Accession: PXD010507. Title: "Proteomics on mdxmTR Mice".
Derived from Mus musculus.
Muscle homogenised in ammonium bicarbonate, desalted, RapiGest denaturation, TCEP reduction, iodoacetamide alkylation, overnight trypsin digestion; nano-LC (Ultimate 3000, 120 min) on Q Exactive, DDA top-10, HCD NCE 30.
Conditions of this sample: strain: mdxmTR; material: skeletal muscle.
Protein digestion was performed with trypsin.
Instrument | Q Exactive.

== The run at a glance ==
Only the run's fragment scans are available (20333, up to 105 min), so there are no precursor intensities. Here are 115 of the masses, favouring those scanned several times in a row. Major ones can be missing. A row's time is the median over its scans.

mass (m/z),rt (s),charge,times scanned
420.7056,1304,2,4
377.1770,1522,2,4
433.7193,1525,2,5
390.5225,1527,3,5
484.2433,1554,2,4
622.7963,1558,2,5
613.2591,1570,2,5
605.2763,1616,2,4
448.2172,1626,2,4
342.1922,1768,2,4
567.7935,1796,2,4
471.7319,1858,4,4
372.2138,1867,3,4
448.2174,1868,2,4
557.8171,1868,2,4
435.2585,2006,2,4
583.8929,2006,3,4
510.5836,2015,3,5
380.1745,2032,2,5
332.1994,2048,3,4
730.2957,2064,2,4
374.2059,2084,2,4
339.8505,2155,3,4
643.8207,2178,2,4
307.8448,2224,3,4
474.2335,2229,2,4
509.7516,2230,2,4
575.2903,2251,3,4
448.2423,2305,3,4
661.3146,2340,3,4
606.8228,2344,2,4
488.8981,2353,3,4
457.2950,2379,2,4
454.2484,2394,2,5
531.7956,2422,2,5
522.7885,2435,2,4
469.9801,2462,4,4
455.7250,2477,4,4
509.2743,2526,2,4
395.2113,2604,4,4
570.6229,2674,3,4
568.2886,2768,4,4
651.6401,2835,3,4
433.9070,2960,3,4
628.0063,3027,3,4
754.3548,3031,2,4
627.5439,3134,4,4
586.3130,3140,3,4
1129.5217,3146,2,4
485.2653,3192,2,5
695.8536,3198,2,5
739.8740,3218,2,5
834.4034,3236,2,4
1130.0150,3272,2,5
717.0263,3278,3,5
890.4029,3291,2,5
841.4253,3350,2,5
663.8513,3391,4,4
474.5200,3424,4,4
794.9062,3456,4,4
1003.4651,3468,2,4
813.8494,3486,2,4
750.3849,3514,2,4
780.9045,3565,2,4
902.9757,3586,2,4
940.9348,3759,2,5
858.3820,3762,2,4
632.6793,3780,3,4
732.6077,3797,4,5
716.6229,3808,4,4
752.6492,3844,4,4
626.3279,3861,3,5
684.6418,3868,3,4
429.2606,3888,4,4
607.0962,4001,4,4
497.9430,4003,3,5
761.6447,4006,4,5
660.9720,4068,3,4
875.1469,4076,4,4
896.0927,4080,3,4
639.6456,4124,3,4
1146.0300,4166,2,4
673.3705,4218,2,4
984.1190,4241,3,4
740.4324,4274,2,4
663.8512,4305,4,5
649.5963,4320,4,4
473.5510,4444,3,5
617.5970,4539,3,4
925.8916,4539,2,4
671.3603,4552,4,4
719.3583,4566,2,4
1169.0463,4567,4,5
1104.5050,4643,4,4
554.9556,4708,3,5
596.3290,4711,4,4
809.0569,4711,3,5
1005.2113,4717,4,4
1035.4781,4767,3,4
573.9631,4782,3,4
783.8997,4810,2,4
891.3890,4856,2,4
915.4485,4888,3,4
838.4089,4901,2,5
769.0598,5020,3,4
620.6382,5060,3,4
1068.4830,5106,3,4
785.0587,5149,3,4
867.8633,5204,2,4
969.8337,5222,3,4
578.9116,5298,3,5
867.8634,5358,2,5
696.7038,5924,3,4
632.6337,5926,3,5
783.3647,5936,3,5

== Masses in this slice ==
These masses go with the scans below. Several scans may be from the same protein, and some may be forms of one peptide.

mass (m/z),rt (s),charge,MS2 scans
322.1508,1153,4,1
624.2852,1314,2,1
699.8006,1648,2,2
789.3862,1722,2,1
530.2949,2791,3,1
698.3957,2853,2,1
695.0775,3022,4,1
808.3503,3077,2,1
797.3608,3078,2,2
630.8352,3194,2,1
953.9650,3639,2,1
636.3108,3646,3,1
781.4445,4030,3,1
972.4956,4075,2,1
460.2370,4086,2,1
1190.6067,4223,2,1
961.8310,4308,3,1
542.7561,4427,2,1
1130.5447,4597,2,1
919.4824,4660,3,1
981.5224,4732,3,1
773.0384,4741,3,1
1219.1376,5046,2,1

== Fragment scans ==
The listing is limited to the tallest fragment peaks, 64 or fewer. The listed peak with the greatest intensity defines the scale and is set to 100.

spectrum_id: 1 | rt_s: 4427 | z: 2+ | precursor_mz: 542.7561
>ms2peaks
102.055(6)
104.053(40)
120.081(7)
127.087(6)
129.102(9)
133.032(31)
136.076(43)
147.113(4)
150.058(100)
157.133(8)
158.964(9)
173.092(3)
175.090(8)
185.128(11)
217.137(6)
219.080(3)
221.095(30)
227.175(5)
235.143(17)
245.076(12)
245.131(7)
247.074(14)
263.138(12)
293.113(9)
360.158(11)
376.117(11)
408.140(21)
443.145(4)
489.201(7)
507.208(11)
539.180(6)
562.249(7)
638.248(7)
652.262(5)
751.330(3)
Explained peaks: 150.06 y1; 136.08 immonium Y; 104.05 immonium M; 221.10 y2; 408.14 int(YED); 235.14 a2; 247.07 int(DM); 263.14 b2; 245.08 int(ED); 360.16 int(DMI); 376.12 int(EDM); 185.13 int(LA); 507.21 b4; 293.11 int(YE); 157.13 int(LA-CO); 245.13 b2-H2O; 638.25 b5; 489.20 b4-H2O; 102.06 immonium E; 539.18 int(YEDM); 227.18 int(IL); 219.08 int(DM-CO); 751.33 b6
Leading candidate: VYEDMILAM
How sure: 99%
Could also be: none in contention

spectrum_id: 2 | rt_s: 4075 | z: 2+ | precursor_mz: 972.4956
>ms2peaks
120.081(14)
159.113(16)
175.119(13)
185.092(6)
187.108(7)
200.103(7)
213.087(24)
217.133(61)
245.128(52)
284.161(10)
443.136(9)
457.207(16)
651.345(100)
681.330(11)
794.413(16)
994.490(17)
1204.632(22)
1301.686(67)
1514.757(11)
Explained peaks: 651.35 y12++; 1301.69 y12; 217.13 int(PF-CO); 245.13 int(PF); 213.09 int(PD); 1204.63 y11; 994.49 y9; 457.21 int(PFPD); 794.41 y7; 159.11 a2; 120.08 immonium F; 175.12 y1; 681.33 y6; 284.16 b3; 187.11 b2; 185.09 int(PD-CO)
Leading candidate: SVPFPDPPLAEISFSNAR
How sure: 90%
Could also be: none in contention

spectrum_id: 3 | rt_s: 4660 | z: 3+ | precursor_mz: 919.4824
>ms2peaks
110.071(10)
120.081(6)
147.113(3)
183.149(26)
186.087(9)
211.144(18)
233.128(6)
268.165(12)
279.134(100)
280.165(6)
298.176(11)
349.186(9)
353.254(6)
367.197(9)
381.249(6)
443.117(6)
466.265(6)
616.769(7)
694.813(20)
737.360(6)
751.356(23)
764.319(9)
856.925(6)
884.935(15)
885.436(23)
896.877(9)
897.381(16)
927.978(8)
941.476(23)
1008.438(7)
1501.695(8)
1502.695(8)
Explained peaks: 279.13 y2; 183.15 int(LP-CO); 751.36 b13++; 941.48 b17++; 885.44 b16++ isotope; 694.81 b12++; 211.14 int(LP); 884.94 b16++; 268.17 int(GLP); 298.18 int(PLS); 110.07 immonium H; 764.32 b6; 1502.70 b13 isotope; 1501.70 b13; 1008.44 b8; 616.77 b10++; 120.08 immonium F; 381.25 int(GLPI); 280.17 int(PLS-H2O)
Leading candidate: YRGEEEPFHSVGLPIGLPLSSVIPY
How sure: 90%
Could also be: none in contention

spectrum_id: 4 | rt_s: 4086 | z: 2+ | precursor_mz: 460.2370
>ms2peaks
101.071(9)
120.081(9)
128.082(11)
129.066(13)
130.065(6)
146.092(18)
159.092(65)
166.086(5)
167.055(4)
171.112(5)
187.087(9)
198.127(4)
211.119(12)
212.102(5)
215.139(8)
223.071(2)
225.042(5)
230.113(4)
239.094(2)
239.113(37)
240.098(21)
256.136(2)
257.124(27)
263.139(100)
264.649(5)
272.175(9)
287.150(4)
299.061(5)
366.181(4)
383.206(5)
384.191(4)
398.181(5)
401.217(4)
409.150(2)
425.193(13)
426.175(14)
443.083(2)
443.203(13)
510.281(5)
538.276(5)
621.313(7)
Explained peaks: 263.14 y2; 159.09 immonium W; 239.11 b2-H2O; 257.12 b2; 240.10 b2-NH3; 426.18 b3-NH3; 425.19 b3-H2O; 443.20 b3; 101.07 a1; 120.08 immonium F; 215.14 int(IT); 166.09 y1; 538.28 b4-H2O; 383.21 int(WIT-H2O); 401.22 int(WIT)
Leading candidate: QQWITPF
How sure: 90%
Could also be: none in contention

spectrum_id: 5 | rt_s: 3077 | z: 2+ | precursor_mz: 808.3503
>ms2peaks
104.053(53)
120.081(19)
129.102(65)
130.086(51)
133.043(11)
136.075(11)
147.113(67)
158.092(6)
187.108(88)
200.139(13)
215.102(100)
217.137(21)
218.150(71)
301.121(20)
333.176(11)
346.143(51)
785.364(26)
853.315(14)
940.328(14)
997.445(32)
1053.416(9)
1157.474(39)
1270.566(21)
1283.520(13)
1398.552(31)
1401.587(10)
Explained peaks: 215.10 b2; 187.11 a2; 218.15 y2; 147.11 y1; 129.10 y1-H2O; 104.05 immonium M; 346.14 b3; 130.09 y1-NH3; 1157.47 y10; 997.45 y9; 1398.55 b12; 785.36 y7; 1270.57 y11; 1283.52 b11; 200.14 y2-H2O; 133.04 immonium C(cam); 333.18 y3; 1401.59 y12
Leading candidate: DVMIC[Carbamidomethyl]PDTSLEDAK, carrying a sodium ion in place of a proton (+21.982 Da) at an undetermined site
How sure: 90%
Could also be: none in contention

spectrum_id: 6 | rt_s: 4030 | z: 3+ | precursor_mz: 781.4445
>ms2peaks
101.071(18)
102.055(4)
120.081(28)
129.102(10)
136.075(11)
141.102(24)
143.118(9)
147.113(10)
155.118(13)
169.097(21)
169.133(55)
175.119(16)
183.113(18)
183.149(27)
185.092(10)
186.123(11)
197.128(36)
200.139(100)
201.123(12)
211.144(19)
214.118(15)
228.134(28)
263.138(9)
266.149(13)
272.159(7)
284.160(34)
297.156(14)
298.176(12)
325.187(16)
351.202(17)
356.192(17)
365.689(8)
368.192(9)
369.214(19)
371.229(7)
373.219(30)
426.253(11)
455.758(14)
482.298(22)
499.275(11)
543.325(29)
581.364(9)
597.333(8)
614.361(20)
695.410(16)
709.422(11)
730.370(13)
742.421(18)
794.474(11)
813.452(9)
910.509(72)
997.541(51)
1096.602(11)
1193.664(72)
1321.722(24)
Explained peaks: 200.14 a2; 1193.66 y12; 910.51 y9; 169.13 int(PV-CO); 997.54 y10; 197.13 int(PV); 284.16 int(PVS); 373.22 y3; 543.33 y5; 228.13 b2; 183.15 int(LP-CO); 141.10 int(AP-CO); 1321.72 y14; 482.30 int(PISAL); 169.10 int(AP); 614.36 y6; 211.14 int(LP); 369.21 int(PISA); 183.11 int(IS-H2O); 742.42 y7; 101.07 immonium Q; 356.19 y3-NH3; 175.12 y1; 325.19 b3; 214.12 int(VN); 297.16 int(PAQ); 455.76 y9++; 266.15 int(PVS-H2O); 201.12 int(IS); 298.18 int(PIS); 709.42 b7; 1096.60 y11; 499.28 y10++; 186.12 int(VN-CO); 185.09 int(SP); 813.45 y8; 581.36 int(PISALV); 368.19 int(PAQA); 597.33 y12++; 371.23 int(SALV); 272.16 int(ISA)
Leading candidate: NLPISALVNVGAPVSPAQAGLPTR
How sure: 99%
Could also be: none in contention

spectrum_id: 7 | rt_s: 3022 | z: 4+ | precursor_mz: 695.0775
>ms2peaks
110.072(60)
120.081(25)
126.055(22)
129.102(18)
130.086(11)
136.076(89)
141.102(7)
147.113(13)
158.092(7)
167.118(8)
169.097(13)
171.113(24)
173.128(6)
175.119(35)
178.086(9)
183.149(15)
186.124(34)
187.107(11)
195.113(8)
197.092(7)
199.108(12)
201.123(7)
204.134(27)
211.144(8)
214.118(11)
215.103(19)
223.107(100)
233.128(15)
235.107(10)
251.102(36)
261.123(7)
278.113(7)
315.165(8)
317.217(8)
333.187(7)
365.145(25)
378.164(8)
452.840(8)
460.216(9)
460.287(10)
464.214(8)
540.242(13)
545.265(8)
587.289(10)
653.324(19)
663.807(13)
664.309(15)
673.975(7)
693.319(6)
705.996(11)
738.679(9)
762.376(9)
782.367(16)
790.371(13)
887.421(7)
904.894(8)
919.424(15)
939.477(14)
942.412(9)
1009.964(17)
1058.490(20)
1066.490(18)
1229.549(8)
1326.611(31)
Explained peaks: 223.11 a2; 136.08 immonium Y; 110.07 immonium H; 251.10 b2; 175.12 y1; 186.12 int(NV-CO); 1326.61 y10; 365.15 b3; 120.08 immonium F; 171.11 int(TP-CO); 1058.49 y17++; 653.32 y5; 1066.49 y8; 1009.96 y16++; 782.37 y6; 233.13 int(PY-CO); 919.42 y7; 183.15 int(PI-CO); 664.31 y10++ isotope; 663.81 y10++; 540.24 y4; 199.11 int(TP); 706.00 y17+++; 214.12 int(NV); 460.22 y7++; 195.11 int(PP); 211.14 int(PI); 904.89 y14++; 464.21 b4; 315.17 int(NVT); 167.12 int(PP-CO); 1229.55 y9; 201.12 int(VT); 158.09 y1-NH3; 261.12 int(PY); 278.11 int(YN); 173.13 int(VT-CO); 693.32 int(PIEESH)
Leading candidate: SYNVTPPPIEESHPYFHEIYSDR
How sure: 99%
Could also be: none in contention

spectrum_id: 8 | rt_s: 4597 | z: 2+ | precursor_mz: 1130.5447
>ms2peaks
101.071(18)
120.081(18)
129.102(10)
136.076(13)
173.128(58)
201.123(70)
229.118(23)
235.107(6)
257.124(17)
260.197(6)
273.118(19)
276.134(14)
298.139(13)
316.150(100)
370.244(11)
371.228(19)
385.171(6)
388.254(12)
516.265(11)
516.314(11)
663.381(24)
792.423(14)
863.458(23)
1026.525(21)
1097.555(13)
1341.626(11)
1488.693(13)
Explained peaks: 316.15 b3; 201.12 b2; 173.13 a2; 663.38 y5; 229.12 int(LD); 863.46 y7; 1026.53 y8; 371.23 y3-NH3; 273.12 int(SGQ); 101.07 immonium Q; 120.08 immonium F; 257.12 int(QQ); 276.13 int(FQ); 792.42 y6; 1097.56 y9; 1488.69 y12; 136.08 immonium Y; 298.14 b3-H2O; 388.25 y3; 516.31 y4; 516.27 b5; 370.24 y3-H2O; 1341.63 y11; 129.10 y1-H2O; 260.20 y2; 235.11 int(AY)
Leading candidate: SLDLSGQAFDEAYAEFQQLK
How sure: 99%
Could also be: none in contention

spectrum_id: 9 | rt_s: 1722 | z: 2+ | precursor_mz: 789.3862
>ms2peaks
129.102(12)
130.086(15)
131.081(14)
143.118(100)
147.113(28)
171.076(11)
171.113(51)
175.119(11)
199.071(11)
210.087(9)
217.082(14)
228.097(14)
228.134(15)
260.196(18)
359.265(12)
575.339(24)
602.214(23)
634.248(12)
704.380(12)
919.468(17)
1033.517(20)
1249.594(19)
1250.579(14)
Explained peaks: 143.12 a2; 171.11 b2; 147.11 y1; 575.34 y5; 1033.52 y9; 1249.59 y11; 260.20 y2; 919.47 y8; 130.09 y1-NH3; 228.13 b3; 217.08 int(SE); 704.38 y6; 359.27 y3; 129.10 y1-H2O; 199.07 int(SE-H2O)
Leading candidate: AVGTSENSQESEVIK
How sure: 99%
Could also be: none in contention

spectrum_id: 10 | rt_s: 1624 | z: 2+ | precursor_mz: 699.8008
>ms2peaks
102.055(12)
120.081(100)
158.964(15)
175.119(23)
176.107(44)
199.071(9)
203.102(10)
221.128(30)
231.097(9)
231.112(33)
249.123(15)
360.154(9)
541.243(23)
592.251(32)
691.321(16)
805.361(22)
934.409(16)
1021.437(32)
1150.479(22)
Explained peaks: 120.08 immonium F; 231.11 b2-H2O; 592.25 y4; 1021.44 y8; 221.13 a2; 175.12 y1; 805.36 y6; 1150.48 y9; 934.41 y7; 691.32 y5; 249.12 b2; 102.06 immonium E; 203.10 int(TE-CO); 360.15 b3-H2O; 231.10 int(TE)
Leading candidate: FTESENVC[Carbamidomethyl]QER
How sure: 99%
Could also be: none in contention

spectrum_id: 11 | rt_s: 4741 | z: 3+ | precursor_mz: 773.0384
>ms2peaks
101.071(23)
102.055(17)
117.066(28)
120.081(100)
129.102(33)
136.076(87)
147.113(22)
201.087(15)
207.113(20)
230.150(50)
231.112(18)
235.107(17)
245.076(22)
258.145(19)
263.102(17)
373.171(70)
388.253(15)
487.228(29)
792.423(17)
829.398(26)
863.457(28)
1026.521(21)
Explained peaks: 120.08 immonium F; 136.08 immonium Y; 373.17 b3; 230.15 a2; 129.10 y1-H2O; 117.07 a1; 863.46 y7; 829.40 b8; 101.07 immonium Q; 147.11 y1; 245.08 int(DE); 1026.52 y8; 207.11 int(AY-CO); 258.15 b2; 792.42 y6; 263.10 int(FD); 235.11 int(AY); 102.06 immonium E; 201.09 int(EA); 388.25 y3
Leading candidate: [Carbamidomethyl]-SLDLSGQAFDEAYAEFQQLK
How sure: 35%
Could also be: anything else (prob. 65%)

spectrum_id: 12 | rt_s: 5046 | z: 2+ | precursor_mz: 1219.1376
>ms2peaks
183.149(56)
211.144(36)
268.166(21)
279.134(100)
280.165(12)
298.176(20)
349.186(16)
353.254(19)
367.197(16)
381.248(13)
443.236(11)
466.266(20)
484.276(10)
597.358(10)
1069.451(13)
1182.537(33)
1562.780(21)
Explained peaks: 279.13 y2; 1182.54 b11; 268.17 int(GLP); 1562.78 b15; 298.18 int(PLS); 1069.45 b10; 381.25 int(GLPI); 280.17 int(PLS-H2O); 484.28 int(PLSSV); 597.36 int(PLSSVI)
Leading candidate: GEEEPFHSVGLPIGLPLSSVIPY
How sure: 60%
Could also be: anything else (prob. 40%)

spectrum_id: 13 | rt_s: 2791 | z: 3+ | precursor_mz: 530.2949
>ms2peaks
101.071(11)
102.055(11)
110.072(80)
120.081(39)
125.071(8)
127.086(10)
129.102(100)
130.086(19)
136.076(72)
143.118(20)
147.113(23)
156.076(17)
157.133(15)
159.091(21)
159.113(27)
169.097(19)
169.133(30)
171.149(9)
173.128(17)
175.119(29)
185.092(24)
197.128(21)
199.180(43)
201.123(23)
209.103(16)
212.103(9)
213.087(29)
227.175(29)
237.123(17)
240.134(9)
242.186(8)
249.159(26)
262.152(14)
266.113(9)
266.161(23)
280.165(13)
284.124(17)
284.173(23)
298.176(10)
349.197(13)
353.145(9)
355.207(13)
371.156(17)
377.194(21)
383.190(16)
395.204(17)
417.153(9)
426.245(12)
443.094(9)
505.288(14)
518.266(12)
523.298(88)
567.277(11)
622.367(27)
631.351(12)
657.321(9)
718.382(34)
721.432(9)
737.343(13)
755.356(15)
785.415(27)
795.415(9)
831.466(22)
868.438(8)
Explained peaks: 129.10 y1-H2O; 523.30 y5; 110.07 immonium H; 213.09 b2; 622.37 y6; 185.09 a2; 284.17 y2; 147.11 y1; 266.16 y2-H2O; 377.19 int(PAAH); 130.09 y1-NH3; 371.16 b4; 284.12 b3; 755.36 b8; 262.15 y5++; 355.21 y3; 737.34 b8-H2O; 280.17 int(PVT-H2O); 426.25 y4; 567.28 b6; 298.18 int(PVT); 721.43 y7; 240.13 int(PAA); 266.11 b3-H2O; 353.15 b4-H2O; 868.44 b9
Leading candidate: DPASPVTSLVVPAAHK
How sure: 99%
Could also be: none in contention
Another precursor seems to contribute: ILISLATGNR/2 at m/z 529.32, with 175.12 y1; 227.18 b2; 518.27 y5; 631.35 y6; 718.38 y7; 831.47 y8

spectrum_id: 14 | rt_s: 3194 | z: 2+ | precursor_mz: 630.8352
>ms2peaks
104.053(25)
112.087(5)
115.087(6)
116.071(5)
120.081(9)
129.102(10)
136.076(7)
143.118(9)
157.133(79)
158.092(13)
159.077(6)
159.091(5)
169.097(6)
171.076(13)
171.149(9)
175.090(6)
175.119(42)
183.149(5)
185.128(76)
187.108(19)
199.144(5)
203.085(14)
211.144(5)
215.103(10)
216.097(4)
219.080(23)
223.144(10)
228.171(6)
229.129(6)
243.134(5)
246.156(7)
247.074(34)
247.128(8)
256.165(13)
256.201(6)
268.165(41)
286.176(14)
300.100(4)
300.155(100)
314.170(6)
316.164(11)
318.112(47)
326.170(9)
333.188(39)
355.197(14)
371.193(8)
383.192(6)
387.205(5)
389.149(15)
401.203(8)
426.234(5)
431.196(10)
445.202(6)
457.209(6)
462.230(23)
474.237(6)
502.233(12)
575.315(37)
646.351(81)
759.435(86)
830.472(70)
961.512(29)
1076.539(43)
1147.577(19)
Explained peaks: 300.16 b3; 759.44 y7; 646.35 y6; 157.13 a2; 185.13 b2; 830.47 y8; 318.11 int(ADM); 1076.54 y10; 175.12 y1; 333.19 y3; 575.32 y5; 247.07 int(DM); 961.51 y9; 104.05 immonium M; 462.23 y4; 219.08 int(DM-CO); 1147.58 y11; 389.15 int(ADMA); 203.09 int(MA); 256.17 int(ALA); 158.09 y1-NH3; 502.23 b5; 316.16 y3-NH3; 431.20 b4; 401.20 int(ALES); 246.16 y2; 314.17 int(ALE); 229.13 y2-NH3; 159.08 int(SA); 445.20 y4-NH3; 175.09 int(MA-CO); 474.24 a5; 112.09 immonium R-NH3; 387.21 int(MALA); 243.13 int(LE)
Leading candidate: LADMALALESAR
How sure: 99%
Could also be: none in contention

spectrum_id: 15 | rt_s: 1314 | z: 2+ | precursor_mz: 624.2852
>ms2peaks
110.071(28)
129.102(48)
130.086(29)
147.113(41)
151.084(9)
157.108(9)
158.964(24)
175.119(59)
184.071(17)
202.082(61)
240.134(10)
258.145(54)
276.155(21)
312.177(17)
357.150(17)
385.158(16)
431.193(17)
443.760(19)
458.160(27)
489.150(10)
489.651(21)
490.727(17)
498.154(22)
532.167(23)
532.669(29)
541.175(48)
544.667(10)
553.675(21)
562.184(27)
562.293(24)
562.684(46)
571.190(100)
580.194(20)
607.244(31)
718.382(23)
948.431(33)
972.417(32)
Explained peaks: none made
Leading candidate: no reliable match

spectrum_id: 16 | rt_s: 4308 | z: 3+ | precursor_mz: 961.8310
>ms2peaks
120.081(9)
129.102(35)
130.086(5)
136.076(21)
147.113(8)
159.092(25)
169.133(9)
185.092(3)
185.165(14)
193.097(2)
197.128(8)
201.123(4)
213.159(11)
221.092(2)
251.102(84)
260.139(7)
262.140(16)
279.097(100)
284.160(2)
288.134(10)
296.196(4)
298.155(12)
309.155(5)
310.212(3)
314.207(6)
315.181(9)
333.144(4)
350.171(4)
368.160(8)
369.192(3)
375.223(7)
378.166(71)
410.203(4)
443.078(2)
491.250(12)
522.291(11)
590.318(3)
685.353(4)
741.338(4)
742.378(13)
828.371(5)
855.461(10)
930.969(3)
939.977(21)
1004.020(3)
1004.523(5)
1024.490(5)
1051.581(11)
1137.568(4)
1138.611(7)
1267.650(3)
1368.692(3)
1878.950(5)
Explained peaks: 279.10 b2; 251.10 a2; 378.17 b3; 129.10 y1-H2O; 159.09 immonium W; 136.08 immonium Y; 939.98 y17++; 262.14 y2; 185.17 int(VI-CO); 742.38 y6; 491.25 b4; 1051.58 y9; 213.16 int(VI); 522.29 y4; 288.13 int(TW); 855.46 y7; 120.08 immonium F; 169.13 int(PV-CO); 315.18 int(WK); 147.11 y1; 197.13 int(PV); 368.16 int(GYF); 1138.61 y10; 260.14 int(TW-CO); 375.22 y3; 314.21 int(IVT); 1878.95 y17; 130.09 y1-NH3; 309.16 int(PPN); 1004.52 y18++ isotope; 296.20 int(IVT-H2O); 410.20 int(PPNT); 350.17 a3; 201.12 int(VT); 685.35 y5; 930.97 y17-H2O++; 1004.02 y18++; 590.32 b5; 1267.65 y11; 1368.69 y12; 310.21 int(PVI); 185.09 int(SP); 284.16 int(SPV); 193.10 int(GY-CO); 221.09 int(GY)
Leading candidate: DYVIVTWKPPNTTTESPVIGYFIDK
How sure: 99%
Could also be: none in contention

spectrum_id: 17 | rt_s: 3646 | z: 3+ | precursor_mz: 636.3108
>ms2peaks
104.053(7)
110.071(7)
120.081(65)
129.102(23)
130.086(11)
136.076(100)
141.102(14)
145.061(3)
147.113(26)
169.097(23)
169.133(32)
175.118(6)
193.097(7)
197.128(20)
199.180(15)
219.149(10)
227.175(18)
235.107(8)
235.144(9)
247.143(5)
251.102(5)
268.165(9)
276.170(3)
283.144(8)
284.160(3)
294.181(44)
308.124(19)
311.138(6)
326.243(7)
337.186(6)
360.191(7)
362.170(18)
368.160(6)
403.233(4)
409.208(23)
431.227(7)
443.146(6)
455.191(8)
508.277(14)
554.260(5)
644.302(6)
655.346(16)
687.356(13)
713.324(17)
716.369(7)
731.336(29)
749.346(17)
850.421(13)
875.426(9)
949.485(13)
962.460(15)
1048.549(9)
Explained peaks: 136.08 immonium Y; 120.08 immonium F; 294.18 y2; 169.13 int(PV-CO); 731.34 b8-H2O; 147.11 y1; 409.21 y3; 129.10 y1-H2O; 169.10 b2; 197.13 int(PV); 308.12 int(YSG); 362.17 int(FVD); 749.35 b8; 655.35 y5; 962.46 y8; 141.10 a2; 508.28 y4; 130.09 y1-NH3; 219.15 int(FV-CO); 268.17 b3; 875.43 y7; 283.14 int(YF-CO); 455.19 int(SGYF); 360.19 int(PVY); 431.23 b4; 644.30 b7-H2O; 311.14 int(YF); 368.16 int(GYF); 247.14 int(FV); 251.10 int(YS); 403.23 a4; 145.06 int(SG); 284.16 int(SPV); 276.17 y2-H2O
Leading candidate: APVYSGSSPVSGYFVDFK
How sure: 99%
Could also be: none in contention

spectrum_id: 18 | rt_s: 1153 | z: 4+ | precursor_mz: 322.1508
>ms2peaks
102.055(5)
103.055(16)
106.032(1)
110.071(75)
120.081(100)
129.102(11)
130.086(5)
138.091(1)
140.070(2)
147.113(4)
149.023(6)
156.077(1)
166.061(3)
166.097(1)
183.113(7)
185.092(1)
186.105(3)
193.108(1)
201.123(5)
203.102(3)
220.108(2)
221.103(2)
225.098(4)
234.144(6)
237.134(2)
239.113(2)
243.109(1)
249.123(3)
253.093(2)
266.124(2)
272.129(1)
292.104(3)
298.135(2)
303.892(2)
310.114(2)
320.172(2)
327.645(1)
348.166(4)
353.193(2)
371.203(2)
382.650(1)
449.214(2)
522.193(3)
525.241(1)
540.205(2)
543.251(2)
Explained peaks: 120.08 immonium F; 110.07 immonium H; 129.10 y1-H2O; 234.14 y2; 130.09 y1-NH3; 102.06 immonium E; 147.11 y1; 225.10 int(HS); 186.11 y3++; 249.12 a2; 237.13 int(VH); 371.20 y3; 239.11 int(HT); 253.09 int(DH); 543.25 y5; 221.10 int(HT-H2O); 310.11 int(GDH); 353.19 y3-H2O; 272.13 y5++; 525.24 y5-H2O; 327.65 y6-H2O++
Leading candidate: FEVHTEGDHSK
How sure: 90%
Could also be: none in contention

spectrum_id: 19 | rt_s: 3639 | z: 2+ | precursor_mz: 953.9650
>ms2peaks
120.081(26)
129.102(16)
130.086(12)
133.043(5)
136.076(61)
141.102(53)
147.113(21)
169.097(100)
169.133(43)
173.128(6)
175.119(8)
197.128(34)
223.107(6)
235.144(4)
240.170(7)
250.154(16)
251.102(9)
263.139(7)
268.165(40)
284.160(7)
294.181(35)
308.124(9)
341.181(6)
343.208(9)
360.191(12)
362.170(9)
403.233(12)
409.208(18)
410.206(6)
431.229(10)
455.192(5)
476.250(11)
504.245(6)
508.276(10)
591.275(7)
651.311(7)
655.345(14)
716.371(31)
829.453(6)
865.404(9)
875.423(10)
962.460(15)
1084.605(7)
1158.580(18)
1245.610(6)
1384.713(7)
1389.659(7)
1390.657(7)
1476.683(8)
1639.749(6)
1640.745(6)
The same neutral mass as scan 17, at another charge and at about the same time. The peaks in common include scan 17's b4, y1, y2, y3, y4, y5, y7 and y8.
Explained peaks: 169.10 b2; 136.08 immonium Y; 141.10 a2; 169.13 int(PV-CO); 268.17 b3; 294.18 y2; 197.13 int(PV); 120.08 immonium F; 147.11 y1; 1158.58 y10; 409.21 y3; 129.10 y1-H2O; 250.15 b3-H2O; 962.46 y8; 655.35 y5; 403.23 a4; 360.19 int(PVY); 130.09 y1-NH3; 431.23 b4; 508.28 y4; 875.42 y7; 362.17 int(FVD); 308.12 int(YSG); 251.10 int(YS); 591.28 int(PVYSGS); 263.14 int(VY); 651.31 int(PVSGYF); 240.17 a3; 1390.66 y13 isotope; 1389.66 y13; 284.16 int(SPV); 223.11 int(YS-CO); 410.21 int(YFV); 341.18 int(PVSG); 504.25 int(PVYSG); 1640.75 y15 isotope; 1245.61 y11; 1639.75 y15; 455.19 int(SGYF); 235.14 int(VY-CO)
Leading candidate: APVYSGSSPVSGYFVDFK
How sure: 99%
Could also be: none in contention

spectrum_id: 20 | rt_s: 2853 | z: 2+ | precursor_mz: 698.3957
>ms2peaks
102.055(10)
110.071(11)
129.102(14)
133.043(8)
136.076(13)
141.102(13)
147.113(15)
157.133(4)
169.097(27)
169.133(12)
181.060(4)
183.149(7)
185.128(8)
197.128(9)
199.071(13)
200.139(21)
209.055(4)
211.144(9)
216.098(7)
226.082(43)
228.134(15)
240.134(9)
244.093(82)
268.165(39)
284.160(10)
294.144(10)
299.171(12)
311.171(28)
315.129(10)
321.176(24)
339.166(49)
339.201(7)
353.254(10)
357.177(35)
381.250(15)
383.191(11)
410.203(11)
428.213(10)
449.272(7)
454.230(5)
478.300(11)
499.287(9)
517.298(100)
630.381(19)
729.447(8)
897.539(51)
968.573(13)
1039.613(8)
Explained peaks: 517.30 y5; 244.09 b2; 897.54 y9; 339.17 b3-H2O; 226.08 b2-H2O; 268.17 int(PAV); 357.18 b3; 311.17 int(AAPA); 169.10 int(AP); 321.18 y3; 200.14 int(NL-CO); 630.38 y6; 381.25 int(PAVL); 147.11 y1; 228.13 int(NL); 129.10 y1-H2O; 141.10 int(AP-CO); 968.57 y10; 299.17 int(NLA); 169.13 int(PV-CO); 478.30 int(PAVLP); 410.20 b4-H2O; 428.21 b4; 284.16 int(PVS); 102.06 a1; 211.14 int(LP); 240.13 int(AAP); 499.29 y5-H2O; 197.13 int(PV); 729.45 y7; 185.13 int(LA); 1039.61 y11; 216.10 a2; 339.20 int(APAV); 183.15 int(LP-CO); 449.27 y9++; 157.13 int(LA-CO)
Leading candidate: ENLAAPAVLPVSSK
How sure: 99%
Could also be: none in contention

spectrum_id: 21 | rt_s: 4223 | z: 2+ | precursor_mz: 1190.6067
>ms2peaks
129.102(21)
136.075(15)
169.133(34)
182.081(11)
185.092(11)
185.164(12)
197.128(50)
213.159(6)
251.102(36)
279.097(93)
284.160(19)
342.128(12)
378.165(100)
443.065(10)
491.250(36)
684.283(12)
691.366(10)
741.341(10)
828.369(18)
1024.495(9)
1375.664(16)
Against scan 16, the neutral mass is about 503.27 Da lighter. Shared peaks include that scan's b2, b3 and b4. Shifted by that mass: that scan's y5 to 182.08 (y1 here), y17 to 1375.66 (y13 here).
Explained peaks: 378.17 b3; 279.10 b2; 197.13 int(PV); 251.10 a2; 491.25 b4; 169.13 int(PV-CO); 284.16 int(SPV); 1375.66 y13; 136.08 immonium Y; 185.16 int(VI-CO); 185.09 int(SP); 182.08 y1; 691.37 b6; 213.16 int(VI)
Leading candidate: DYVIVTWKPPNTTTESPVIGY
How sure: 90%
Could also be: none in contention

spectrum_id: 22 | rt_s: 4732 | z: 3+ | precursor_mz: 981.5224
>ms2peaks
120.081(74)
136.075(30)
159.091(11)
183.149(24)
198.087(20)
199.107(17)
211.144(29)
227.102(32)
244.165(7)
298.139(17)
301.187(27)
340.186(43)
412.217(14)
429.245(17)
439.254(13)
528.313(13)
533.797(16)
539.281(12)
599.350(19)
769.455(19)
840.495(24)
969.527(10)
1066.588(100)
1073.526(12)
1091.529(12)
Explained peaks: 1066.59 y11; 120.08 immonium F; 340.19 int(PLE); 227.10 int(PE); 136.08 immonium Y; 211.14 int(PL); 301.19 y3; 840.50 y9; 183.15 int(PL-CO); 198.09 b3-H2O; 769.46 y8; 599.35 y6; 199.11 int(PE-CO); 429.25 y4; 298.14 int(PEA); 533.80 y11++; 412.22 y4-NH3; 528.31 y5; 439.25 int(PLEV); 1091.53 b12; 539.28 int(PEAGLA); 1073.53 b12-H2O; 969.53 y10; 244.17 y2
Leading candidate: GSALSGASSPLYPLEVSFLPEAGLAVQGPK
How sure: 90%
Could also be: none in contention

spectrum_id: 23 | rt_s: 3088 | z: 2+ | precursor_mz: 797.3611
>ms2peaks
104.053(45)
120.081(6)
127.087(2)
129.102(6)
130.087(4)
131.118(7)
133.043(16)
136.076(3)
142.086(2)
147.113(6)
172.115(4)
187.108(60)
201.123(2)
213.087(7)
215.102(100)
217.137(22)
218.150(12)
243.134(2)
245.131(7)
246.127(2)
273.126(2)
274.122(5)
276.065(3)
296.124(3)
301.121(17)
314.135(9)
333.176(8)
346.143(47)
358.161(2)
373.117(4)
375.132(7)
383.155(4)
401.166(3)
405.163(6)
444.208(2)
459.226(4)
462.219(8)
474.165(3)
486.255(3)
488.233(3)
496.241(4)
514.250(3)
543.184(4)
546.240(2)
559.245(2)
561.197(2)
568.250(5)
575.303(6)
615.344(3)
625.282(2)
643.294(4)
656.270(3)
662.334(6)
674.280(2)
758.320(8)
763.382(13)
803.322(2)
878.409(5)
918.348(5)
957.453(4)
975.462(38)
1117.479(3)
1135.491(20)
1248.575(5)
Against scan 5, this peptide measures about 21.98 Da lighter. The peaks in common include that scan's b2, b3, y1, y2 and y3. Moved by the same mass: that scan's y7 to 763.38, y9 to 975.46, y10 to 1135.49, y11 to 1248.58.
Explained peaks: 215.10 b2; 187.11 a2; 346.14 b3; 104.05 immonium M; 975.46 y9; 217.14 int(MI-CO); 1135.49 y10; 133.04 immonium C(cam); 763.38 y7; 218.15 y2; 314.14 int(PDT); 333.18 y3; 462.22 y4; 245.13 int(MI); 213.09 int(PD); 147.11 y1; 662.33 y6; 575.30 y5; 129.10 y1-H2O; 405.16 int(MIC[Carbamidomethyl]); 1248.58 y11; 878.41 y8; 274.12 int(IC[Carbamidomethyl]); 568.25 y10++; 373.12 int(C[Carbamidomethyl]PD); 643.29 int(PDTSLE); 957.45 y9-H2O; 459.23 b4; 130.09 y1-NH3; 401.17 int(PDTS); 296.12 int(PDT-H2O); 1117.48 y10-H2O; 474.17 int(C[Carbamidomethyl]PDT); 514.25 int(PDTSL); 488.23 y9++; 358.16 int(LED); 444.21 y4-H2O; 201.12 y2-NH3; 243.13 int(LE); 559.25 y10-H2O++; 246.13 int(IC[Carbamidomethyl]-CO)
Leading candidate: DVMIC[Carbamidomethyl]PDTSLEDAK
How sure: 99%
Could also be: none in contention

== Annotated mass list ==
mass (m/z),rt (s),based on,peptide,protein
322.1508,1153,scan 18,FEVHTEGDHSK,Myom2
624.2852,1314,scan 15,unlabelled,-
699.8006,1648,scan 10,FTESENVC[Carbamidomethyl]QER,Afm
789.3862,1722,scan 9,AVGTSENSQESEVIK,Myom2
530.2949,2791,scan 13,DPASPVTSLVVPAAHK,Naca
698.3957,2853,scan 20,ENLAAPAVLPVSSK,Naca
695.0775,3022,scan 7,SYNVTPPPIEESHPYFHEIYSDR,Bpgm
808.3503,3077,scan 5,DVMIC[Carbamidomethyl]PDTSLEDAK with a sodium ion in place of a proton (+21.982 Da) (unlocalised),Park7
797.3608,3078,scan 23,DVMIC[Carbamidomethyl]PDTSLEDAK,Park7
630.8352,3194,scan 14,LADMALALESAR,Acads
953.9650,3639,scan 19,APVYSGSSPVSGYFVDFK,Myom2
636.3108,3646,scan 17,APVYSGSSPVSGYFVDFK,Myom2
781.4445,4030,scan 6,NLPISALVNVGAPVSPAQAGLPTR,Naca
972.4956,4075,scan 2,SVPFPDPPLAEISFSNAR,Naca
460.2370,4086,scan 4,QQWITPF,Acads
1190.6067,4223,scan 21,DYVIVTWKPPNTTTESPVIGY,Myom2
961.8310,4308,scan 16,DYVIVTWKPPNTTTESPVIGYFIDK,Myom2
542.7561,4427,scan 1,VYEDMILAM,Myom2
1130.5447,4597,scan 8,SLDLSGQAFDEAYAEFQQLK,Myom2
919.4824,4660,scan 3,YRGEEEPFHSVGLPIGLPLSSVIPY,Myom2
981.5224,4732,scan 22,GSALSGASSPLYPLEVSFLPEAGLAVQGPK,Naca
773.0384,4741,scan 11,[Carbamidomethyl]-SLDLSGQAFDEAYAEFQQLK (only a guess),"Myom2, if the peptide is right"
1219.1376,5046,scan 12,GEEEPFHSVGLPIGLPLSSVIPY (uncertain),"Myom2, if the peptide is right"

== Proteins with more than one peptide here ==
- Scans 1, 3, 8, 9, 16, 17, 18, 19 and 21: 8 peptides of Myomesin 2 (Myom2, Q14BI5). These scans cover residues 249-273, 397-421, 689-703, 835-852, 956-966, 1219-1227 and 1315-1334 of its 1463 residues. Scans 11 and 12 may belong here too.
- Scans 2, 6, 13, 20 and 22: 5 peptides of Nascent polypeptide-associated complex subunit alpha, muscle-specific form (Naca, P70670). These scans cover residues 439-454, 480-503, 647-664, 710-739 and 1633-1646 of its 2187 residues.
- Scans 4 and 14: 2 peptides of Short-chain specific acyl-CoA dehydrogenase, mitochondrial (Acads, Q07417). These scans cover residues 137-143 and 314-325 of its 412 residues.